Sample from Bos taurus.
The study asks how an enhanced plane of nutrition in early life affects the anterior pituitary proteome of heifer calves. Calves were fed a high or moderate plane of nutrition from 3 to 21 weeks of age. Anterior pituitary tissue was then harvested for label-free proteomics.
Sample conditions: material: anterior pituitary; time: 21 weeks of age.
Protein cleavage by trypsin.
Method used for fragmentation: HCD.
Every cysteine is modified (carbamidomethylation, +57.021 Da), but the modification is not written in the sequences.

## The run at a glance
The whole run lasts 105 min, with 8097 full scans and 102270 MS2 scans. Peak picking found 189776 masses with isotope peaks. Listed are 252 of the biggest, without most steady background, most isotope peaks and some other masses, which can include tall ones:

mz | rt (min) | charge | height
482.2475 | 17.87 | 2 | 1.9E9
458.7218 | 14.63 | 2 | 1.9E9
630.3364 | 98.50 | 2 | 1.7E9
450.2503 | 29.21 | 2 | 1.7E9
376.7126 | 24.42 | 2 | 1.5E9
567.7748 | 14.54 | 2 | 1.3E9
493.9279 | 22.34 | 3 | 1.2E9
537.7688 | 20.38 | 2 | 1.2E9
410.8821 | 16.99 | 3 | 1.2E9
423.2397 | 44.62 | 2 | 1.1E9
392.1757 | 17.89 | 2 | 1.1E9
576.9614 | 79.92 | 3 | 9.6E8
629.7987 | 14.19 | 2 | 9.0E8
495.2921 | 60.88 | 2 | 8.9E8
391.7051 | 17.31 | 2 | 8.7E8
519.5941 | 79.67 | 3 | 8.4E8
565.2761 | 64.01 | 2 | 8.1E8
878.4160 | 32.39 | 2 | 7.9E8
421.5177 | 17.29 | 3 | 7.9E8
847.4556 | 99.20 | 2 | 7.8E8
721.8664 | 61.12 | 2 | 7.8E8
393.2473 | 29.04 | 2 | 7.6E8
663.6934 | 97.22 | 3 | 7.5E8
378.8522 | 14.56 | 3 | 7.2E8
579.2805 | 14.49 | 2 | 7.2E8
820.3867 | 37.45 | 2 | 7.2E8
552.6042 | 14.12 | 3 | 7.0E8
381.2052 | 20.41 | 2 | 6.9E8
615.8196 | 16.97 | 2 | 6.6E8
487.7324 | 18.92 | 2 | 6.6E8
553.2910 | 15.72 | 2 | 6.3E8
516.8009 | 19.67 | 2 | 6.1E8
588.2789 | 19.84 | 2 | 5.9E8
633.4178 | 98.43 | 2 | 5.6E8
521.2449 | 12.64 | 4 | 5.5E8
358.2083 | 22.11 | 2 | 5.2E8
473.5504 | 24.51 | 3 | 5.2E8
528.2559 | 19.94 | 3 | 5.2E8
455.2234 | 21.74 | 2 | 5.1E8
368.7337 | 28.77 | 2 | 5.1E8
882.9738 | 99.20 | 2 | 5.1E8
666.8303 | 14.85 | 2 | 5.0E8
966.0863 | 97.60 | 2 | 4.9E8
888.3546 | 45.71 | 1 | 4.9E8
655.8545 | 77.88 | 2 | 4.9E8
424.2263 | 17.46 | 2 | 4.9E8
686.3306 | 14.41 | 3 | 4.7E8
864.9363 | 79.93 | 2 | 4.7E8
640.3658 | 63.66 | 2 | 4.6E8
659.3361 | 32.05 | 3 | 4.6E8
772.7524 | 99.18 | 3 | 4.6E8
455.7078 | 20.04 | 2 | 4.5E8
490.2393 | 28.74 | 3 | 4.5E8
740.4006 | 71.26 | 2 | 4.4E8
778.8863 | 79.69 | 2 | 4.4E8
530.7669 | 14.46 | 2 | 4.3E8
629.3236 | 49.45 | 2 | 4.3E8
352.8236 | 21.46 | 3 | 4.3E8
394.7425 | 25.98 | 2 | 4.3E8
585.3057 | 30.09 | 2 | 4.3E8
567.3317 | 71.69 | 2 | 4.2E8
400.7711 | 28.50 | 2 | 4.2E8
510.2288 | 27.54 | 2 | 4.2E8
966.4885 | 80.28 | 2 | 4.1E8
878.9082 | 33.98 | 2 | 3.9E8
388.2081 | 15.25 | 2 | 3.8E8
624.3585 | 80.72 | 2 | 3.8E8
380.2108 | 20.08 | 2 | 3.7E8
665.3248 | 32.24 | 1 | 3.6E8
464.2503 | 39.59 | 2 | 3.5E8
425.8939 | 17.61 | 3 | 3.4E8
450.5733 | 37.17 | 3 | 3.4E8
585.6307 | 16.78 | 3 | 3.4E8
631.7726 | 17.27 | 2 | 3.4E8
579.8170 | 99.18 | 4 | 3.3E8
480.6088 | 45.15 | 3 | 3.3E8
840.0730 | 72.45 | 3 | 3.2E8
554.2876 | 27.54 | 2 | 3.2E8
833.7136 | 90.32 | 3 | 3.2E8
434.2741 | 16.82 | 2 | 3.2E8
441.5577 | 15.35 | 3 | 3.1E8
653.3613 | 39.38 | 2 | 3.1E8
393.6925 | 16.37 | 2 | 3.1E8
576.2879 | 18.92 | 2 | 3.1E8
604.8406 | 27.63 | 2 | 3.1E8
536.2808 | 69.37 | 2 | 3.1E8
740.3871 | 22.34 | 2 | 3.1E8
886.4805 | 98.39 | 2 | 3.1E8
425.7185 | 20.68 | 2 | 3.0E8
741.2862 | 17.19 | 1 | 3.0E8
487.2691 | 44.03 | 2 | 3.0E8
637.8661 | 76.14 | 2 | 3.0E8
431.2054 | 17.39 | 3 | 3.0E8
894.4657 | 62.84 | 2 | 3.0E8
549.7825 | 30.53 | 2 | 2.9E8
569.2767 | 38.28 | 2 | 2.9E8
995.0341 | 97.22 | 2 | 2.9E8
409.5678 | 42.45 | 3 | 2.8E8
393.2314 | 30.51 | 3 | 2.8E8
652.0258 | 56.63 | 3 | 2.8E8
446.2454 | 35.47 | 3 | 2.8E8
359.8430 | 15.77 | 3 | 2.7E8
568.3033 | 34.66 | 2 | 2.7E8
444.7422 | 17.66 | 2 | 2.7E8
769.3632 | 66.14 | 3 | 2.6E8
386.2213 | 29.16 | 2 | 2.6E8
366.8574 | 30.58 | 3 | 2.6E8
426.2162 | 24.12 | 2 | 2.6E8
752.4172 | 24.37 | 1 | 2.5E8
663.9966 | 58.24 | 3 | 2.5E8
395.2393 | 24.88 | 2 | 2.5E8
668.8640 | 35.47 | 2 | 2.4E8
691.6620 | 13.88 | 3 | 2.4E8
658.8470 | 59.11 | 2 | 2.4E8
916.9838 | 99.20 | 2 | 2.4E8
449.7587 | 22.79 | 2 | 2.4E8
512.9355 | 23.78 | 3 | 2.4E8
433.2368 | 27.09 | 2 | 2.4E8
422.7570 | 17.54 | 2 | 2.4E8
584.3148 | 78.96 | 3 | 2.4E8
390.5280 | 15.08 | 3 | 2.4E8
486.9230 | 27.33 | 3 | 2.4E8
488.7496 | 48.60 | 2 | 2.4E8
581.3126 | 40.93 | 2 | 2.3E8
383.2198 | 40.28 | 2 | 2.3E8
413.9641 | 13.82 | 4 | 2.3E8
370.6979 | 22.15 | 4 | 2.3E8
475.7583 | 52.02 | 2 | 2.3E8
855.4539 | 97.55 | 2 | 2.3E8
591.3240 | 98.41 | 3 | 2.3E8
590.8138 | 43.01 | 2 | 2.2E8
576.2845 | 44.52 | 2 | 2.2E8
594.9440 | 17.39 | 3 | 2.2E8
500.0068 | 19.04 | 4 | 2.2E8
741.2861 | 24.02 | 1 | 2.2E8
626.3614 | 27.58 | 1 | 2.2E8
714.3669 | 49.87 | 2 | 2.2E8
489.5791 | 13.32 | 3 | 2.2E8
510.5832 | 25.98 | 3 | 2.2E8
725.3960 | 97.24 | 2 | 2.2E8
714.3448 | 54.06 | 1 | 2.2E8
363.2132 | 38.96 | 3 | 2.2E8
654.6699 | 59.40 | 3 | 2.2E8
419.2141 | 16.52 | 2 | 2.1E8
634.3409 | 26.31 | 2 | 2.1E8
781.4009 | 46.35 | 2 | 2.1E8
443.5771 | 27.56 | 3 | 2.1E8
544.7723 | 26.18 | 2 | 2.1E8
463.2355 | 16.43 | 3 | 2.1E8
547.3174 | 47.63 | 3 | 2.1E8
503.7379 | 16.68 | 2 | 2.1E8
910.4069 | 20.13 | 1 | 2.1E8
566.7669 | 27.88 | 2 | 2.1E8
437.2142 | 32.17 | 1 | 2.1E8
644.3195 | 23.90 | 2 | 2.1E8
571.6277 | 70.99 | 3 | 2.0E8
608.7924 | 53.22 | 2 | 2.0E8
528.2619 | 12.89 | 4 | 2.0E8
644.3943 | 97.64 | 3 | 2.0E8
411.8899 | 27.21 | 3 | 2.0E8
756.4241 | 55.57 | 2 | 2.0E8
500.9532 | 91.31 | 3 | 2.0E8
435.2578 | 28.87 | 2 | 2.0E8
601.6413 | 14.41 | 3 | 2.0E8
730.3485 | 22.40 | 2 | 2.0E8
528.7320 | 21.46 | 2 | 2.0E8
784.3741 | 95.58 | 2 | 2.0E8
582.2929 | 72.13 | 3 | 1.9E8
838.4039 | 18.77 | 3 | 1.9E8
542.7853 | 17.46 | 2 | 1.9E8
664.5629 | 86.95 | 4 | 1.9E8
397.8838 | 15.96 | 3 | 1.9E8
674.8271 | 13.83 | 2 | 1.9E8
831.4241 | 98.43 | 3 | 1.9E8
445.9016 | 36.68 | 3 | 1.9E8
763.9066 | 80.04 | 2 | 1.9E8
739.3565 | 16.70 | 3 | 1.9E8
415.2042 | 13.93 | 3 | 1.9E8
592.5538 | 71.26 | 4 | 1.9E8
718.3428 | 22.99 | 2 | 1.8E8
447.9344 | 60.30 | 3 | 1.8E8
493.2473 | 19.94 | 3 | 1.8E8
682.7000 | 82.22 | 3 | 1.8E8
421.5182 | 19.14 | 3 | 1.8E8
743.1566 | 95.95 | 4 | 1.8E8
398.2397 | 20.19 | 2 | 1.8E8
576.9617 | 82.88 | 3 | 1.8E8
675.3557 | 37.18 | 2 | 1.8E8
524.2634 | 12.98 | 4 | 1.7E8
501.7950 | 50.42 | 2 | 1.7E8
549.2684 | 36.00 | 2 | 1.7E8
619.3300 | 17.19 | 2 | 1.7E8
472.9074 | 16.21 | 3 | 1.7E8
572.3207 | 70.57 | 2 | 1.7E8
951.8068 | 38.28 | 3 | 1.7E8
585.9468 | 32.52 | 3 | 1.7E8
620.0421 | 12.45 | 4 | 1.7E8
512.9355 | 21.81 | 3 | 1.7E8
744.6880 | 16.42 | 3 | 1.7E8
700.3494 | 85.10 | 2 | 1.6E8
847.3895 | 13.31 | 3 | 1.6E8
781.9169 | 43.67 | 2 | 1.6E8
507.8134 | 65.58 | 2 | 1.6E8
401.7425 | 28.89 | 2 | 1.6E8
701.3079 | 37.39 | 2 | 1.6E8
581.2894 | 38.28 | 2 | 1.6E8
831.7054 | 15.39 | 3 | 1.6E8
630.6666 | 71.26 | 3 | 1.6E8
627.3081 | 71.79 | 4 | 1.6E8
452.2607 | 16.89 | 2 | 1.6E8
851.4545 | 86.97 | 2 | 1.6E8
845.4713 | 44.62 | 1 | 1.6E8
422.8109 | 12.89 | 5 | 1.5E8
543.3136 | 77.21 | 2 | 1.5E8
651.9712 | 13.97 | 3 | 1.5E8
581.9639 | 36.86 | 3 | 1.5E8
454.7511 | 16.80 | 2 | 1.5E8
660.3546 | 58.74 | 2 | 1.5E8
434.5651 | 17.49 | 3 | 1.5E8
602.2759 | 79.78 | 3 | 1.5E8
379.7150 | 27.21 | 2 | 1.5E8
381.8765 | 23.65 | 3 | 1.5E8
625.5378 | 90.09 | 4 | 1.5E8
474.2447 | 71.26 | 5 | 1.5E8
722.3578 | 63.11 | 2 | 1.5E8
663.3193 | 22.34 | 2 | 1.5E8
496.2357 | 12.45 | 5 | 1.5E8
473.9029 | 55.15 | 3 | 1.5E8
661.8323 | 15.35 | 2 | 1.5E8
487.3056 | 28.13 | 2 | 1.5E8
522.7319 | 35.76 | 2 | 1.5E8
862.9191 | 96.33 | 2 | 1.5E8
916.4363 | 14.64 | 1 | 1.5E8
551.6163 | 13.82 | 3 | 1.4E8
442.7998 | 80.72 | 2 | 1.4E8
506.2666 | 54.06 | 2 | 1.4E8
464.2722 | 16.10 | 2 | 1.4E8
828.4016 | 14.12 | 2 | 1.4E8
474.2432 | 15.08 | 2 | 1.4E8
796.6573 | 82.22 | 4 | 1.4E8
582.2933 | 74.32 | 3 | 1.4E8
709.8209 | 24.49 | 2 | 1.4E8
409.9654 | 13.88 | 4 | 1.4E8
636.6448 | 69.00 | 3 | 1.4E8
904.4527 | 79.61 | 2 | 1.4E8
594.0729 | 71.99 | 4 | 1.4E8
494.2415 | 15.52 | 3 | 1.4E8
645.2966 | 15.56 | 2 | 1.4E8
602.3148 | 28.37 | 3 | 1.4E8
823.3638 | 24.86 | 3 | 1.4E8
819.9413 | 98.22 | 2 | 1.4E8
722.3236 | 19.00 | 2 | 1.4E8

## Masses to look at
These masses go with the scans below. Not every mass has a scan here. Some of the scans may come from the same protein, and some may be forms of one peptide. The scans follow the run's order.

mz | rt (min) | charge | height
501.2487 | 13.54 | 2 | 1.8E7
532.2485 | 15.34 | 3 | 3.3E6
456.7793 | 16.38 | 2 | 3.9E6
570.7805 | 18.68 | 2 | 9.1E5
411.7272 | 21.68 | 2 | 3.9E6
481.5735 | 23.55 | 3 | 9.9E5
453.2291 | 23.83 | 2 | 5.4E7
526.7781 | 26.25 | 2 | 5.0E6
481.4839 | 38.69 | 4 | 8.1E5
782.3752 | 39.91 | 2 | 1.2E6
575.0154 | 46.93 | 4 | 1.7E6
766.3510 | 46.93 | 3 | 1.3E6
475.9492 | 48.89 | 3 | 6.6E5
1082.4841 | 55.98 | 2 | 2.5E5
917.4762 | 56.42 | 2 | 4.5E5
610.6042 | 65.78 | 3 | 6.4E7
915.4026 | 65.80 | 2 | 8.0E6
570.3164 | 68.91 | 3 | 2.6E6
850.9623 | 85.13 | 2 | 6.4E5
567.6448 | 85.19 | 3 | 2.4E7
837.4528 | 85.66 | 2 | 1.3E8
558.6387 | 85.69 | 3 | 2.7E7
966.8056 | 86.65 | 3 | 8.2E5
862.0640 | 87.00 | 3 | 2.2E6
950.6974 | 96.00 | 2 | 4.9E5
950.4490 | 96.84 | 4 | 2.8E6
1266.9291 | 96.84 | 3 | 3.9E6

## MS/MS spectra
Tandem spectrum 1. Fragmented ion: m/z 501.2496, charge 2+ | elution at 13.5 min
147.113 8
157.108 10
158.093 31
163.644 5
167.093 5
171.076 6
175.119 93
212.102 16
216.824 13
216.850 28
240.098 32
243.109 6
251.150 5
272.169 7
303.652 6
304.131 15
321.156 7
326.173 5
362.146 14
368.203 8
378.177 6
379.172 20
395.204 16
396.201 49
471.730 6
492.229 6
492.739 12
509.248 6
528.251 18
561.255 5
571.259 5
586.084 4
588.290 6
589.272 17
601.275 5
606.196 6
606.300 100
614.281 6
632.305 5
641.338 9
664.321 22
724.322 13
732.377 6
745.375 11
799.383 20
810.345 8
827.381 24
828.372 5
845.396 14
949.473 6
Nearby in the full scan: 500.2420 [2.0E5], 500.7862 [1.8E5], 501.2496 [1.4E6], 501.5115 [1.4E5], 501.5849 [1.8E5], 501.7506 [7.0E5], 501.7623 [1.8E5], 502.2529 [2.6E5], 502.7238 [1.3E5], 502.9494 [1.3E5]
Best match: [-17.0265]-QQRPNGYR [secure]
From: Immunoglobulin superfamily member 1 (IGSF1, A0AAA9SNC4)
Peak identities: y(1)-18 157.11; y(1)-17 158.09; y(1) 175.12; a(2) 212.10; b(2) 240.10; y(5)^2+ 303.65; y(2)-17 321.16; a(3) 368.20; y(3)-17 378.18; b(3)-17 379.17; y(3) 395.20; b(3) 396.20; precursor-17^2+ 492.74; y(4) 509.25; y(5)-17 589.27; y(5) 606.30; b(6) 664.32; y(6)-17 745.38; a(7) 799.38; b(7) 827.38

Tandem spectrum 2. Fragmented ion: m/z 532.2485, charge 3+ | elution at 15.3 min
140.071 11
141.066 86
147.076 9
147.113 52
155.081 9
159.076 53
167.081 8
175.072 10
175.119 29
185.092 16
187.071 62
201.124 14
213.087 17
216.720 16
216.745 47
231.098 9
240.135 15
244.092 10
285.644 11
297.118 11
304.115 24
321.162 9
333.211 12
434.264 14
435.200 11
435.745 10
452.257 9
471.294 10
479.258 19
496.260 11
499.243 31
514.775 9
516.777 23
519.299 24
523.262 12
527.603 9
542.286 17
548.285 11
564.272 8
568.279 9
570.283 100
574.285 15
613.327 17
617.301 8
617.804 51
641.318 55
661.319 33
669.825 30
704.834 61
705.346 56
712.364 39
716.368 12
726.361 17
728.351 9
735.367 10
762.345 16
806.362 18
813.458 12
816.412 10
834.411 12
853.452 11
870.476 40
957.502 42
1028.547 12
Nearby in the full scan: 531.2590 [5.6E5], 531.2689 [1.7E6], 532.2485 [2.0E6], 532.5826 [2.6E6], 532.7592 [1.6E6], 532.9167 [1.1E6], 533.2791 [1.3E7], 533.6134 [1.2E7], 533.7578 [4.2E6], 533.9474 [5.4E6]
Best match: ADSSSDEAVVDTSRR [secure]
From: Laminin subunit alpha-4 (LAMA4, A0A3Q1N9E9)
Peak identities: a(2) 159.08; y(1) 175.12; b(2) 187.07; DTS internal 304.12; y(8)^2+ 452.26; y(9)^2+ 516.78; y(4) 519.30; y(10)^2+ 574.29; y(5)-17 617.30; y(11)^2+ 617.80; y(12)^2+ 661.32; y(13)^2+ 704.83; y(6)-17 716.37; y(14)^2+ 762.35

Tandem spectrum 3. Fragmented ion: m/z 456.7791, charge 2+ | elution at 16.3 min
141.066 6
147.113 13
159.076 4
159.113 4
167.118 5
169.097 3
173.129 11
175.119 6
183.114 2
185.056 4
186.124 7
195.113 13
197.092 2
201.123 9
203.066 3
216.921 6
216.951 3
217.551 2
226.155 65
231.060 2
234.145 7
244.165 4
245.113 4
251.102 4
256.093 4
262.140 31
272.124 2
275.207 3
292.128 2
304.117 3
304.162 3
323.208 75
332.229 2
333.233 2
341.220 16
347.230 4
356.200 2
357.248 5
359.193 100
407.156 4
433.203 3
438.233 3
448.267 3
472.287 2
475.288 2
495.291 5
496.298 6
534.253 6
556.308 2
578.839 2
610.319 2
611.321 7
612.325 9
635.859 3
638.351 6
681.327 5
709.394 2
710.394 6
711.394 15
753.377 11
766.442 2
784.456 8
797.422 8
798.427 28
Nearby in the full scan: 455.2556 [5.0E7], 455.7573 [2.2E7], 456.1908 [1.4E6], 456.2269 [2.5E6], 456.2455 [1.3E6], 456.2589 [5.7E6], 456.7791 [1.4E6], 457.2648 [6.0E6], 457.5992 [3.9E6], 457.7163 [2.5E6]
Best match: KGIQEPLK [probable]
From: Immunoglobulin superfamily member 1 (IGSF1, A0AAA9SNC4)
Peak identities: y(1) 147.11; b(2)-17 169.10; b(2) 186.12; y(3) 357.25; precursor-17^2+ 448.27; b(5) 556.31; b(7) 766.44; y(7) 784.46

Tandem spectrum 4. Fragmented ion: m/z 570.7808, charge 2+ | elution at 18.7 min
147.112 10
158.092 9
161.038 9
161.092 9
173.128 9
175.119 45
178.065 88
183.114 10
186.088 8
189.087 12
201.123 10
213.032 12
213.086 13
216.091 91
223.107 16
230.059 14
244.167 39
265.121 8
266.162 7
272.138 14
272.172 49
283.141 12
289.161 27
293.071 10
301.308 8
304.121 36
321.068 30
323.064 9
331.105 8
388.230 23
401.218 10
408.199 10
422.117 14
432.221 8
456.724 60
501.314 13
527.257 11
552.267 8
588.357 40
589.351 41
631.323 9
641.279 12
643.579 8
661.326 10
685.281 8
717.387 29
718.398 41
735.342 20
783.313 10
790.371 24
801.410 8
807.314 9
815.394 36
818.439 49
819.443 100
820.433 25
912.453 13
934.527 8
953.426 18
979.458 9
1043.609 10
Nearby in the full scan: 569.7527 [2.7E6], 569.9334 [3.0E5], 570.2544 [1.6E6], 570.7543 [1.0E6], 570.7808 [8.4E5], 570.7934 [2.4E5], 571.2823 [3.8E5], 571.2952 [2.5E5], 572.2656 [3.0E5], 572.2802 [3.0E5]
Best match: LDPPETSEPR [secure]
From: Laminin subunit alpha-4 (LAMA4, A0A3Q1N9E9)
Peak identities: y(1)-17 158.09; y(1) 175.12; a(2) 201.12; y(2) 272.17; y(3) 401.22; y(7)^2+ 408.20; y(8)^2+ 456.72; b(5) 552.27; y(7) 815.39; y(8) 912.45
Probable co-eluting peptide: CCTESLVNR (2+), giving y(2) 289.16; b(2) 321.07; y(3) 388.23; b(3) 422.12; y(4) 501.31; y(6) 717.39; y(7) 818.44

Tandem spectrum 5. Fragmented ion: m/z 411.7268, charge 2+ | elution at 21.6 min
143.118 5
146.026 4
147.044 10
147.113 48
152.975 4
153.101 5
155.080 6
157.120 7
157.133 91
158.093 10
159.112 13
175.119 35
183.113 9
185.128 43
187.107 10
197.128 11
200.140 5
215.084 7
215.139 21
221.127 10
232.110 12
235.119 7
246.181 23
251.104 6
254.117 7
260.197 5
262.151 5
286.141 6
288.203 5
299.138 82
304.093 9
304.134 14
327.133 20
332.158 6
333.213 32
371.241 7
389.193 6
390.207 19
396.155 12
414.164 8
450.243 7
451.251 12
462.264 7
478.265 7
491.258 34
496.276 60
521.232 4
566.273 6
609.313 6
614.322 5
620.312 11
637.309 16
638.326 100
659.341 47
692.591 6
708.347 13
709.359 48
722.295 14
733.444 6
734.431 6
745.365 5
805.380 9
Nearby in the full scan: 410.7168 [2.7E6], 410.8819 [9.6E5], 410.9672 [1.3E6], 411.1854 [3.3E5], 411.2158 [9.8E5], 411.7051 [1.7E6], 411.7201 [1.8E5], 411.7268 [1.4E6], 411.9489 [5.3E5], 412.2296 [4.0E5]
Best match: LAFTQSR [secure]
From: Laminin subunit alpha-4 (LAMA4, A0A3Q1N9E9)
Peak identities: a(2) 157.13; y(1)-17 158.09; y(1) 175.12; b(2) 185.13; y(2) 262.15; y(3) 390.21; y(4) 491.26; y(5)-18 620.31; y(5) 638.33; y(6) 709.36

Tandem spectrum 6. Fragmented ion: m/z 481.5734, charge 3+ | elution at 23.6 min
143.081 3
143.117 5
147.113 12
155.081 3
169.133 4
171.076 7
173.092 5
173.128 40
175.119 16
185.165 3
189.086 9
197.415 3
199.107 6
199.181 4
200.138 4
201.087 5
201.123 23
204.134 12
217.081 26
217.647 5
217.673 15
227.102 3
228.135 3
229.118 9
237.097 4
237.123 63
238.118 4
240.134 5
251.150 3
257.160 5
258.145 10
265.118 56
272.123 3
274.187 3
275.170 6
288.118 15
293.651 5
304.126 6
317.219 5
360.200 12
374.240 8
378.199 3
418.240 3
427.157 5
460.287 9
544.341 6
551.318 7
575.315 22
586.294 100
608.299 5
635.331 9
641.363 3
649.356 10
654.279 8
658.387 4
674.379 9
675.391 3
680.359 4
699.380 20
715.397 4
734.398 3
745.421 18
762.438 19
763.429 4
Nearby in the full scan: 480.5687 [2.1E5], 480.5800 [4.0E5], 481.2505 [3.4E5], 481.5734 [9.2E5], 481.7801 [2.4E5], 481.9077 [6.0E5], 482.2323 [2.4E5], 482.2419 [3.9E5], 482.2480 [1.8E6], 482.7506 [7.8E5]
Best match: NLHSSDMNGLVQK [probable]
From: Laminin subunit alpha-4 (LAMA4, A0A3Q1N9E9)
Peak identities: y(1) 147.11; a(2) 200.14; b(2) 228.14; y(2)-18 257.16; y(2)-17 258.15; y(2) 275.17; y(3) 374.24; y(5) 544.34; y(11)^2+ 608.30; y(6)-17 641.36; b(6) 654.28; y(6) 658.39

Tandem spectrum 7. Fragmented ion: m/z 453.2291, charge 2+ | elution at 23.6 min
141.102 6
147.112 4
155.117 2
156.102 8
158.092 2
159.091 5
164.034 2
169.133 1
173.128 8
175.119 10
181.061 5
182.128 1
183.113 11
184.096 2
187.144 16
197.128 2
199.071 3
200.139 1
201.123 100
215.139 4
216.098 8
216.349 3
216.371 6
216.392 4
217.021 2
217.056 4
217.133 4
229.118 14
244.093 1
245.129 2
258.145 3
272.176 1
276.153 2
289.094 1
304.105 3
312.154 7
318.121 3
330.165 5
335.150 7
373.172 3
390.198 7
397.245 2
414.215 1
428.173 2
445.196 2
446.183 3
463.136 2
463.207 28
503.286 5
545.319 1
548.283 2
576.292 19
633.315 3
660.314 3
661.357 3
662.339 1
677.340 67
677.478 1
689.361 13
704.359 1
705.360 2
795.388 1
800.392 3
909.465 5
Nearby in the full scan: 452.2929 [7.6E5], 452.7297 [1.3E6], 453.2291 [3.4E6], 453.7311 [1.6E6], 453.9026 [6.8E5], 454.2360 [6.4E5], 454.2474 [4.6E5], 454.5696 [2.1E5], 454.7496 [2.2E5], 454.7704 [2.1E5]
Best match: DITLQCR [secure]
From: Immunoglobulin superfamily member 1 (IGSF1, A0AAA9SNC4)
Peak identities: y(1)-17 158.09; y(1) 175.12; IT-28 internal 187.14; IT-18 internal 197.13; a(2) 201.12; IT internal 215.14; b(2) 229.12; b(3)-18 312.15; y(2)-17 318.12; b(3) 330.17; y(2) 335.15; y(3)-18 445.20; y(3)-17 446.18; y(3) 463.21; y(4) 576.29; y(5)-17 660.31; y(5) 677.34

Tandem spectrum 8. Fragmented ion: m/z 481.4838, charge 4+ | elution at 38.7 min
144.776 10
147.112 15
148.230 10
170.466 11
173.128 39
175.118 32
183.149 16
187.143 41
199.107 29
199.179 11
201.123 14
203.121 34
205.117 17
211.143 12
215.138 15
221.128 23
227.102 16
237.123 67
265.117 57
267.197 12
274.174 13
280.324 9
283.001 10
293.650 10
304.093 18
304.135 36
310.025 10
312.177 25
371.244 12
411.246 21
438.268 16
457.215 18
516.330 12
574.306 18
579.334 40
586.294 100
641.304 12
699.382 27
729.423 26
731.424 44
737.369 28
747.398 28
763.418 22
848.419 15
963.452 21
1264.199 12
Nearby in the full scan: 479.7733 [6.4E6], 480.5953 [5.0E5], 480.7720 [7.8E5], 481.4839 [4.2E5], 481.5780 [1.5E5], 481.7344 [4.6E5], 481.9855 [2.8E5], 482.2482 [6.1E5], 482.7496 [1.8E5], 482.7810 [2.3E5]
Best match: ADRNPSATFPEYYVHR [secure]
From: UDP-N-acetylglucosamine transferase subunit ALG14 (ALG14, A0A3Q1MW72)
Peak identities: y(1) 175.12; y(2) 312.18; y(3) 411.25; b(4) 457.22; y(4) 574.31; b(6) 641.30; y(5) 737.37; y(7) 963.45

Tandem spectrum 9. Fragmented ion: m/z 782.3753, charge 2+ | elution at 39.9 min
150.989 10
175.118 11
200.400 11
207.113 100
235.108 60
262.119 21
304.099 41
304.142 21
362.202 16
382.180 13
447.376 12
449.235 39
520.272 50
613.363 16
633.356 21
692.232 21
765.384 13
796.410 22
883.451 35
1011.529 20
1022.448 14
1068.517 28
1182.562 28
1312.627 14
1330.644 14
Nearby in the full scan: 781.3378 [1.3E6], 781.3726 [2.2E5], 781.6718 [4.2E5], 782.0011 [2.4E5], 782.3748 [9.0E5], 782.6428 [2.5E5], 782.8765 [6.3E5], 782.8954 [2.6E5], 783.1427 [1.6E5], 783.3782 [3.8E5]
Best match: AYFNGQSYIASSQK [secure]
From: Laminin subunit alpha-4 (LAMA4, A0A3Q1N9E9)
Peak identities: a(2) 207.11; b(2) 235.11; FN internal 262.12; y(3) 362.20; b(3) 382.18; y(4) 449.24; y(5) 520.27; y(6) 633.36; y(7) 796.41; y(8) 883.45; y(10) 1068.52; y(11) 1182.56; y(12)-17 1312.63

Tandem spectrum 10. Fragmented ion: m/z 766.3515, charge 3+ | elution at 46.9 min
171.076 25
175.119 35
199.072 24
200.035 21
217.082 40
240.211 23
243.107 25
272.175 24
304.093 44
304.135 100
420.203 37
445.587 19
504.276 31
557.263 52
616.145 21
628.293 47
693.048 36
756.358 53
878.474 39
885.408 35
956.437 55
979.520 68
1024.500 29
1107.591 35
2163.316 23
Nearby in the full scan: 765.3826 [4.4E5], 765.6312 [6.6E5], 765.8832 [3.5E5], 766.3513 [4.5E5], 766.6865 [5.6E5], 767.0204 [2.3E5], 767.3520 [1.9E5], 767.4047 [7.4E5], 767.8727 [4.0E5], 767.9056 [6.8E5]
Best match: ESMDTINHATQLAEQAHNMR [probable]
From: Laminin subunit alpha-4 (LAMA4, A0A3Q1N9E9)
Peak identities: y(1) 175.12; b(2)-18 199.07; b(2) 217.08; y(3) 420.20; y(4) 557.26; y(5) 628.29; y(6) 756.36; y(7) 885.41; y(8) 956.44

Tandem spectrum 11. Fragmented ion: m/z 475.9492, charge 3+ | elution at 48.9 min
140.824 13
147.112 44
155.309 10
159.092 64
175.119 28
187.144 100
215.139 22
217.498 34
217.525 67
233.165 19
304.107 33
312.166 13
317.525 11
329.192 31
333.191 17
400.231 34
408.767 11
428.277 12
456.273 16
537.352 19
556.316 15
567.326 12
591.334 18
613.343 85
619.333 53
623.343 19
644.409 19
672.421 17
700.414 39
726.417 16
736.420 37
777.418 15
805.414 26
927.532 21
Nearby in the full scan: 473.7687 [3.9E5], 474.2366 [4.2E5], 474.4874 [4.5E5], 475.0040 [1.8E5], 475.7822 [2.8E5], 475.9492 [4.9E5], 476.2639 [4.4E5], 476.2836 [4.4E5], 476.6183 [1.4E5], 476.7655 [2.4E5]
Best match: IRGPIYLGGVAPGR [secure]
From: Laminin subunit alpha-4 (LAMA4, A0A3Q1N9E9)
Peak identities: y(1) 175.12; y(3)-17 312.17; y(3) 329.19; y(4) 400.23; b(5) 537.35; y(6) 556.32; y(7) 613.34; a(6) 672.42; b(6) 700.41; y(8) 726.42; b(9) 927.53

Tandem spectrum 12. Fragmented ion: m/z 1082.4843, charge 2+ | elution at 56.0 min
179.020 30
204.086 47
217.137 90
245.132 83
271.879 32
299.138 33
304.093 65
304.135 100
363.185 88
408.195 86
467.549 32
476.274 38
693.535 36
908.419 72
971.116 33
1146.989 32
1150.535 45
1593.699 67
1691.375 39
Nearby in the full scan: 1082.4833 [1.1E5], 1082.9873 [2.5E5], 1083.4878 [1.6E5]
Best match: MLYYGEEQELSSEEISEK [probable]
From: Laminin subunit alpha-4 (LAMA4, A0A3Q1N9E9)
Peak identities: a(2) 217.14; b(2) 245.13; y(3) 363.19; b(3) 408.20; y(4) 476.27; y(8) 908.42; y(10) 1150.54; y(14) 1593.70

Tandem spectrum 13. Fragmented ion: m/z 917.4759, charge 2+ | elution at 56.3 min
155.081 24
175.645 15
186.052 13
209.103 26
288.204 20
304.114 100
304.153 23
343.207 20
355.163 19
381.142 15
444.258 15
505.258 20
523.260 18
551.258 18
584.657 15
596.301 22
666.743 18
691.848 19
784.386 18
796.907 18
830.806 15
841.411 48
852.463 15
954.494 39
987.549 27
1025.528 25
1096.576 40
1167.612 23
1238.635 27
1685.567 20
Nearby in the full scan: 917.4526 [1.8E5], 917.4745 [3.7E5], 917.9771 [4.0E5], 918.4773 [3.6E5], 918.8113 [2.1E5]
Best match: AGLPGEAAAAALGGPGETPAR [secure]
From: RAB11-binding protein RELCH (RELCH, A0A3Q1M6S1)
Peak identities: y(3) 343.21; y(4) 444.26; b(7) 596.30; y(8) 784.39; y(18)^2+ 796.91; y(9) 841.41; y(10) 954.49; y(11) 1025.53; y(12) 1096.58; y(13) 1167.61; y(14) 1238.64

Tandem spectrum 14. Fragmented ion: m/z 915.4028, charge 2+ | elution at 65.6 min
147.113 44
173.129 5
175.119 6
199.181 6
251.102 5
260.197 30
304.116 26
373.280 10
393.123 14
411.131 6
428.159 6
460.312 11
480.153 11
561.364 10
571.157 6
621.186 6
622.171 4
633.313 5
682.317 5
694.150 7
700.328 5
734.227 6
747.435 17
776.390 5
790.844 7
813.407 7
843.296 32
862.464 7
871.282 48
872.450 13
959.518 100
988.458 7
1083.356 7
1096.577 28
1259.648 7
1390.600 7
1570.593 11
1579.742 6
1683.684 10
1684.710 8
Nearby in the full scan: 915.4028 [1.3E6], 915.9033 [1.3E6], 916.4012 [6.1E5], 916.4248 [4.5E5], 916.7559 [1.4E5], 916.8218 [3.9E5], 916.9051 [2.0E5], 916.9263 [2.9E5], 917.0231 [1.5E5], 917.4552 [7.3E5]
Best match: YSCCYHPDWTSLIK [secure]
From: Immunoglobulin superfamily member 1 (IGSF1, A0AAA9SNC4)
Peak identities: y(1) 147.11; b(2) 251.10; y(2) 260.20; y(3) 373.28; b(3)-18 393.12; b(3) 411.13; y(4) 460.31; y(5) 561.36; b(4) 571.16; CCYH internal 621.19; PDWTSL internal 700.33; b(5) 734.23; y(6) 747.44; y(7) 862.46; b(6) 871.28; y(8) 959.52; b(8) 1083.36; y(9) 1096.58; y(10) 1259.65; b(12) 1570.59; b(13) 1683.68

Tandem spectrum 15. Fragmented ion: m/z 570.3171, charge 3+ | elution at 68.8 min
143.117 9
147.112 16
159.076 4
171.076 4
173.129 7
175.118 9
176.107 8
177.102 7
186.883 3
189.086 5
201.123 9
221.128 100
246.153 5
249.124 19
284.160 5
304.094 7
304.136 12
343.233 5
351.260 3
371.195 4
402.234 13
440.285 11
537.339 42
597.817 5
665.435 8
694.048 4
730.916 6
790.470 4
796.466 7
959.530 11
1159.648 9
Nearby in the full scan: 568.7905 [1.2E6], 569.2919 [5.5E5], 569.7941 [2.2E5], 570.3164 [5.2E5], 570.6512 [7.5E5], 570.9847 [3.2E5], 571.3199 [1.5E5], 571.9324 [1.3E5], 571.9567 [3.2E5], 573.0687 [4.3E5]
Best match: TFTSLSLYMKPPPVK [secure]
From: Laminin subunit alpha-4 (LAMA4, A0A3Q1N9E9)
Peak identities: y(1) 147.11; TS-18 internal 171.08; SL-28 internal 173.13; TS internal 189.09; SL internal 201.12; a(2) 221.13; b(2) 249.12; y(3) 343.23; y(4) 440.29; y(5) 537.34; y(6) 665.44; y(13)^2+ 730.92; y(7) 796.47; y(8) 959.53; y(10) 1159.65

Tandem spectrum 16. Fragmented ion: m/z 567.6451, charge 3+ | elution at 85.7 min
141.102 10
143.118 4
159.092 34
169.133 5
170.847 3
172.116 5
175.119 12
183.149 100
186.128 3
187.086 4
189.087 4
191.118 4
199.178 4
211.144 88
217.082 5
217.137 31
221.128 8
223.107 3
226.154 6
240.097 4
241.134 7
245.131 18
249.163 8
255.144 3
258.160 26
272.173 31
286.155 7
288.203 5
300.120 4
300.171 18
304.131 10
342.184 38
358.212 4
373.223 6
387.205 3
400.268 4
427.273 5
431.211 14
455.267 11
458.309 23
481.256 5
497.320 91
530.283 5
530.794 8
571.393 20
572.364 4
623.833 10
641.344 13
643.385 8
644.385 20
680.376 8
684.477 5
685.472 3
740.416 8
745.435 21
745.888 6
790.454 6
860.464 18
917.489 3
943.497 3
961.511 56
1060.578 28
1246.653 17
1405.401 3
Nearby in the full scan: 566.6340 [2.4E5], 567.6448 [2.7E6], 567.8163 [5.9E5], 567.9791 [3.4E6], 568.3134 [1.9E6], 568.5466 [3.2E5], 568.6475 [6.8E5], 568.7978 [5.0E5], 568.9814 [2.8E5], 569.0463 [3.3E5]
Best match: PLMIWVTDTFPKPR [secure]
From: Immunoglobulin superfamily member 1 (IGSF1, A0AAA9SNC4)
Peak identities: imm W 159.09; y(1) 175.12; a(2) 183.15; TD-28 internal 189.09; b(2) 211.14; TD internal 217.08; LM-28 internal 217.14; PK internal 226.15; LM internal 245.13; y(4)^2+ 249.16; y(2)-17 255.14; WV-28 internal 258.16; y(2) 272.17; WV internal 286.16; IW internal 300.17; b(3) 342.18; y(6)^2+ 373.22; WVT internal 387.21; y(3) 400.27; a(4) 427.27; MIW internal 431.21; b(4) 455.27; y(8)^2+ 481.26; y(4) 497.32; MIWV internal 530.28; y(9)^2+ 530.79; y(10)^2+ 623.83; b(5) 641.34; y(5) 644.39; y(11)^2+ 680.38; b(6) 740.42; y(6) 745.44; y(12)^2+ 745.89; y(7) 860.46; y(8)-18 943.50; y(8) 961.51; y(9) 1060.58; y(10) 1246.65

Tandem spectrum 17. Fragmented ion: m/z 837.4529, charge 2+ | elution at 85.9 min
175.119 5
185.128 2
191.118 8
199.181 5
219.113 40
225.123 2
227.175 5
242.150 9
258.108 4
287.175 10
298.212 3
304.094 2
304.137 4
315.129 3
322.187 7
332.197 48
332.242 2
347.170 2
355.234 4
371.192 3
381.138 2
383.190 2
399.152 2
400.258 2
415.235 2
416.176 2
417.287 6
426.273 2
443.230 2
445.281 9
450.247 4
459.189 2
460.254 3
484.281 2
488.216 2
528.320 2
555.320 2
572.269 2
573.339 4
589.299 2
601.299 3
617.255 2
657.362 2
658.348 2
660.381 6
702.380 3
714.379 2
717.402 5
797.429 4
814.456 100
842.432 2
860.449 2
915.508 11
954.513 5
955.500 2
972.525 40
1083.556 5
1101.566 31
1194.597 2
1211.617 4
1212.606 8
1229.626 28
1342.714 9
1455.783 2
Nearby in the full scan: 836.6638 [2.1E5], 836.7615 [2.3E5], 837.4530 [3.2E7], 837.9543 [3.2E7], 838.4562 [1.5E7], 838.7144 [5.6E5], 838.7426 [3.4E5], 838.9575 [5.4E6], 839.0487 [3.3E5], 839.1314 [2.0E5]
Best match: FALLQEGTPGPLQFR [secure]
From: Immunoglobulin superfamily member 1 (IGSF1, A0AAA9SNC4)
Peak identities: y(1) 175.12; AL internal 185.13; a(2) 191.12; LL-28 internal 199.18; b(2) 219.11; LL internal 227.18; LQ internal 242.15; QE internal 258.11; ALL internal 298.21; QEG internal 315.13; y(2) 322.19; b(3) 332.20; LLQ internal 355.23; LQE internal 371.19; QEGT internal 416.18; a(4) 417.29; ALLQ internal 426.27; b(4) 445.28; y(3) 450.25; b(5) 573.34; y(5) 660.38; b(6) 702.38; y(6) 717.40; y(7)-17 797.43; y(7) 814.46; b(8)-18 842.43; b(8) 860.45; y(8) 915.51; y(9)-18 954.51; y(9)-17 955.50; y(9) 972.53; y(10)-18 1083.56; y(10) 1101.57; y(11)-18 1211.62; y(11)-17 1212.61; y(11) 1229.63; y(12) 1342.71; y(13) 1455.78

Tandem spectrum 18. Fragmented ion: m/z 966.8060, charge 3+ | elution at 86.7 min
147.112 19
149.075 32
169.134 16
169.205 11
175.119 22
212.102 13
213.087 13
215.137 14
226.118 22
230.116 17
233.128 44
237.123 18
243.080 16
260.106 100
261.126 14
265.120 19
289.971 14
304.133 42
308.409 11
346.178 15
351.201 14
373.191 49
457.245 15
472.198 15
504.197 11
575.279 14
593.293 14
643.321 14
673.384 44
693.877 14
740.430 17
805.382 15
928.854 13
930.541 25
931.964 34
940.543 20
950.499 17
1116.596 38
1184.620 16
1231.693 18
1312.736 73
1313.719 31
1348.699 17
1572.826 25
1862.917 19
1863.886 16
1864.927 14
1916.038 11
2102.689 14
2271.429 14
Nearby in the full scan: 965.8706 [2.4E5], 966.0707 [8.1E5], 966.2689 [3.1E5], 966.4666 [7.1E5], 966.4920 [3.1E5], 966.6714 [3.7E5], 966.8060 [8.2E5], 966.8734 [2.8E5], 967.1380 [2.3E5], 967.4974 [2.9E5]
Best match: MQLASFLEDPQYQDQYSLHTEIIK with an M+1 precursor [probable]
From: RAB11-binding protein RELCH (RELCH, A0A3Q1M6S1)
Peak identities: y(1) 147.11; b(2)-17 243.08; b(2) 260.11; b(3) 373.19; y(6) 740.43; y(15)^2+ 931.96; y(8) 940.54; y(15) 1862.92

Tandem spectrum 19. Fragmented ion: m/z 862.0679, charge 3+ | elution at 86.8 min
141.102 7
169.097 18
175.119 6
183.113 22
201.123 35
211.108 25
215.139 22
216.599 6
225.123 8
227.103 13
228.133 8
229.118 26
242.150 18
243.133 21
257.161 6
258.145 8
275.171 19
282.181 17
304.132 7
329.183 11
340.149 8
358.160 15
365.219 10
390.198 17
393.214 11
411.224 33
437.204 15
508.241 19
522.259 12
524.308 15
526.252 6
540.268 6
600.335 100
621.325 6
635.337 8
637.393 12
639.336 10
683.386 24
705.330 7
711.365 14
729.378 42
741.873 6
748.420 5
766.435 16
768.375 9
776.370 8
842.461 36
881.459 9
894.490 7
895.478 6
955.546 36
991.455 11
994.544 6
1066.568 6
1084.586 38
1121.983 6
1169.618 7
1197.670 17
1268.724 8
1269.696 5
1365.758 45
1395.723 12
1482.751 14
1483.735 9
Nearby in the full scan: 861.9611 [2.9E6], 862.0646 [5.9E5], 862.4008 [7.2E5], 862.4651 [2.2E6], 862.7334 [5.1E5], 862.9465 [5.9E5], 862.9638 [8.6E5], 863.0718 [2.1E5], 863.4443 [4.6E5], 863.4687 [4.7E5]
Best match: ELVDEEADEAHELLSQAESWQR [probable]
From: Laminin subunit alpha-4 (LAMA4, A0A3Q1N9E9)
Peak identities: y(1) 175.12; a(2) 215.14; b(2)-18 225.12; b(2) 243.13; y(5) 705.33; y(6) 776.37; y(8) 991.46; y(19)^2+ 1121.98; y(12) 1483.74
Probable co-eluting peptide: EVEPALELLEPIDQK (2+), giving b(2) 229.12; y(2) 275.17; b(3) 358.16; y(3) 390.20; b(5) 526.25; y(5) 600.34; b(6) 639.34; y(6) 729.38; b(7) 768.38; y(7) 842.46; b(8) 881.46; y(8) 955.55; b(9) 994.54; y(9) 1084.59; y(10) 1197.67; y(12) 1365.76

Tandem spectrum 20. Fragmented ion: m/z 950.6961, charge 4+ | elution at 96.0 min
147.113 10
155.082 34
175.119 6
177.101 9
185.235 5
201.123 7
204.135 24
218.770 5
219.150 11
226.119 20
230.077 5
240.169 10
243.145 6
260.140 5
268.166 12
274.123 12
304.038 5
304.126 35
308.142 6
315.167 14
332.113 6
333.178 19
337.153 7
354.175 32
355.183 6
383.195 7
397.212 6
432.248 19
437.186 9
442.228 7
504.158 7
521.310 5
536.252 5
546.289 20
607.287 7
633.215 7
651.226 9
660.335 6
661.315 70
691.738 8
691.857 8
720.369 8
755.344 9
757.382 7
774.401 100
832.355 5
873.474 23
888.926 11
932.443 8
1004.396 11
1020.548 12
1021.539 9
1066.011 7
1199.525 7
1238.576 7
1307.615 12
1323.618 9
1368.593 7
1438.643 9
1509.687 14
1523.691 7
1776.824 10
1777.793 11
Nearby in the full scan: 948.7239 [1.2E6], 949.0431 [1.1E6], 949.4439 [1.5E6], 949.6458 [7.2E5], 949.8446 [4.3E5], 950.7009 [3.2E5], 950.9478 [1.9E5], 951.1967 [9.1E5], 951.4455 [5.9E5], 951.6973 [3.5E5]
Best match: GPLPGVEFVLEHDGEEAPQQFSEDGDFVIN[+0.9840]NVEGK [favoured]; GPLPGVEFVLEHDGEEAPQQFSEDGDFVINN[+0.9840]VEGK [outside chance]
The doubt is over which residue is modified.
From: Immunoglobulin superfamily member 1 (IGSF1, A0AAA9SNC4)
Peak identities (first sequence): y(1) 147.11; b(2) 155.08; y(2) 204.14; PQ internal 226.12; N[+0.9840]N internal 230.08; a(3) 240.17; b(3) 268.17; y(3)-18 315.17; y(3) 333.18; PQQ internal 354.18; PGVE internal 383.20; y(4) 432.25; VIN[+0.9840]N internal 442.23; b(6) 521.31; y(5) 546.29; y(6) 661.32; y(7)-17 757.38; y(7) 774.40; y(8) 873.47; b(17)^2+ 888.93; y(9) 1020.55; b(23)-17^2+ 1238.58; y(12) 1307.62; y(14) 1523.69

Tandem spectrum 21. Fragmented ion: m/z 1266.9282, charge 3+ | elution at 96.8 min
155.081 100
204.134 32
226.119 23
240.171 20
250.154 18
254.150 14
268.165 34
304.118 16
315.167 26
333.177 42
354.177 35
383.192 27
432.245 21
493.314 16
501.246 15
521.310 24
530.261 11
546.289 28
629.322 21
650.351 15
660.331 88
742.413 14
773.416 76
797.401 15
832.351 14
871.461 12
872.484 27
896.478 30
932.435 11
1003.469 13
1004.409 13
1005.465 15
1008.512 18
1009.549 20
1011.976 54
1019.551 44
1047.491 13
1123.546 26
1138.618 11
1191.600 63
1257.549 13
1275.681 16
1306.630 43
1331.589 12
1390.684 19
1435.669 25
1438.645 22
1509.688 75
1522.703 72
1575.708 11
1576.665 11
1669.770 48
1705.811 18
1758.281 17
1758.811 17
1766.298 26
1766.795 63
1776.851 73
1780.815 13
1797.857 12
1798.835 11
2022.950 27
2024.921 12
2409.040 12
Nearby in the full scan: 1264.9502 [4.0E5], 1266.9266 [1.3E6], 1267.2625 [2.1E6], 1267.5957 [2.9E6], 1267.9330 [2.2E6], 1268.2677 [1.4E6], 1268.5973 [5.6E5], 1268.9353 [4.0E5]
Best match: GPLPGVEFVLEHDGEEAPQQFSEDGDFVINNVEGK [secure]
From: Immunoglobulin superfamily member 1 (IGSF1, A0AAA9SNC4)
Peak identities: b(2) 155.08; y(2) 204.13; PQ internal 226.12; a(3) 240.17; b(3)-18 250.15; PGV internal 254.15; b(3) 268.17; y(3)-18 315.17; y(3) 333.18; PQQ internal 354.18; PGVE internal 383.19; y(4) 432.25; a(6) 493.31; PQQF internal 501.25; b(6) 521.31; PGVEF internal 530.26; y(5) 546.29; b(7) 650.35; y(6) 660.33; y(7) 773.42; y(8) 872.48; b(9) 896.48; y(18)-17^2+ 1003.47; y(18)^2+ 1011.98; y(9) 1019.55; y(19)^2+ 1047.49; b(11) 1138.62; y(11) 1191.60; b(12) 1275.68; y(12) 1306.63; b(13) 1390.68; y(13) 1435.67; y(14) 1522.70; y(15) 1669.77; b(16) 1705.81; y(32)^2+ 1766.30; y(32)^2+ isotope 1766.80; b(17) 1776.85; y(16)-17 1780.82; y(18) 2022.95

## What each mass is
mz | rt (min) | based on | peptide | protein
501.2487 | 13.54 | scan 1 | [-17.0265]-QQRPNGYR | IGSF1
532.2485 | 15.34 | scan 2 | ADSSSDEAVVDTSRR | LAMA4
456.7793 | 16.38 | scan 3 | KGIQEPLK | IGSF1
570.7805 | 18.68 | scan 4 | LDPPETSEPR | LAMA4
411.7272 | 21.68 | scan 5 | LAFTQSR | LAMA4
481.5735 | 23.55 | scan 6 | NLHSSDMNGLVQK | LAMA4
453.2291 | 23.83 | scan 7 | DITLQCR | IGSF1
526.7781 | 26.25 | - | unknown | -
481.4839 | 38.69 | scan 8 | ADRNPSATFPEYYVHR | ALG14
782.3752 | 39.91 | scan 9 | AYFNGQSYIASSQK | LAMA4
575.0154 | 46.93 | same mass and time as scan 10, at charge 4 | ESMDTINHATQLAEQAHNMR | LAMA4
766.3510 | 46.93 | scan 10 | ESMDTINHATQLAEQAHNMR | LAMA4
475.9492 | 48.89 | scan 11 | IRGPIYLGGVAPGR | LAMA4
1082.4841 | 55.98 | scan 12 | MLYYGEEQELSSEEISEK | LAMA4
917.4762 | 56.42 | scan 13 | AGLPGEAAAAALGGPGETPAR | RELCH
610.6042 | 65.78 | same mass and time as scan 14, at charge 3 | YSCCYHPDWTSLIK | IGSF1
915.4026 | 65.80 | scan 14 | YSCCYHPDWTSLIK | IGSF1
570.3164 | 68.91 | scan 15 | TFTSLSLYMKPPPVK | LAMA4
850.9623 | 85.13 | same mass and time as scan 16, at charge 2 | PLMIWVTDTFPKPR | IGSF1
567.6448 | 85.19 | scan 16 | PLMIWVTDTFPKPR | IGSF1
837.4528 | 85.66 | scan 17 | FALLQEGTPGPLQFR | IGSF1
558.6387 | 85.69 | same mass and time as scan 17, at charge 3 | FALLQEGTPGPLQFR | IGSF1
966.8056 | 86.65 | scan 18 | MQLASFLEDPQYQDQYSLHTEIIK with an M+1 precursor | RELCH
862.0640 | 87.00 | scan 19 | ELVDEEADEAHELLSQAESWQR | LAMA4
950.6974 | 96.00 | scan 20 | GPLPGVEFVLEHDGEEAPQQFSEDGDFVIN[+0.9840]NVEGK (site uncertain) | IGSF1
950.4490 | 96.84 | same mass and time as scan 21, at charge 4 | GPLPGVEFVLEHDGEEAPQQFSEDGDFVINNVEGK | IGSF1
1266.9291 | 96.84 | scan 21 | GPLPGVEFVLEHDGEEAPQQFSEDGDFVINNVEGK | IGSF1

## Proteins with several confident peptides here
- Scans 1, 3, 7, 14, 16, 17, 20 and 21: 7 peptides of Immunoglobulin superfamily member 1 (IGSF1, A0AAA9SNC4). These scans cover residues 946-960, 1001-1014, 1078-1091, 1143-1158 and 1220-1261 of its 1378 residues.
- Scans 2, 4, 5, 6, 9, 10, 11, 12, 15 and 19: 10 peptides of Laminin subunit alpha-4 (LAMA4, A0A3Q1N9E9). These scans cover residues 45-54, 373-392, 402-419, 441-462, 607-619, 683-697, 857-871, 1041-1047, 1238-1251 and 1589-1602 of its 1824 residues.
- Scans 13 and 18: 2 peptides of RAB11-binding protein RELCH (RELCH, A0A3Q1M6S1). These scans cover residues 67-87 and 1041-1064 of its 1212 residues.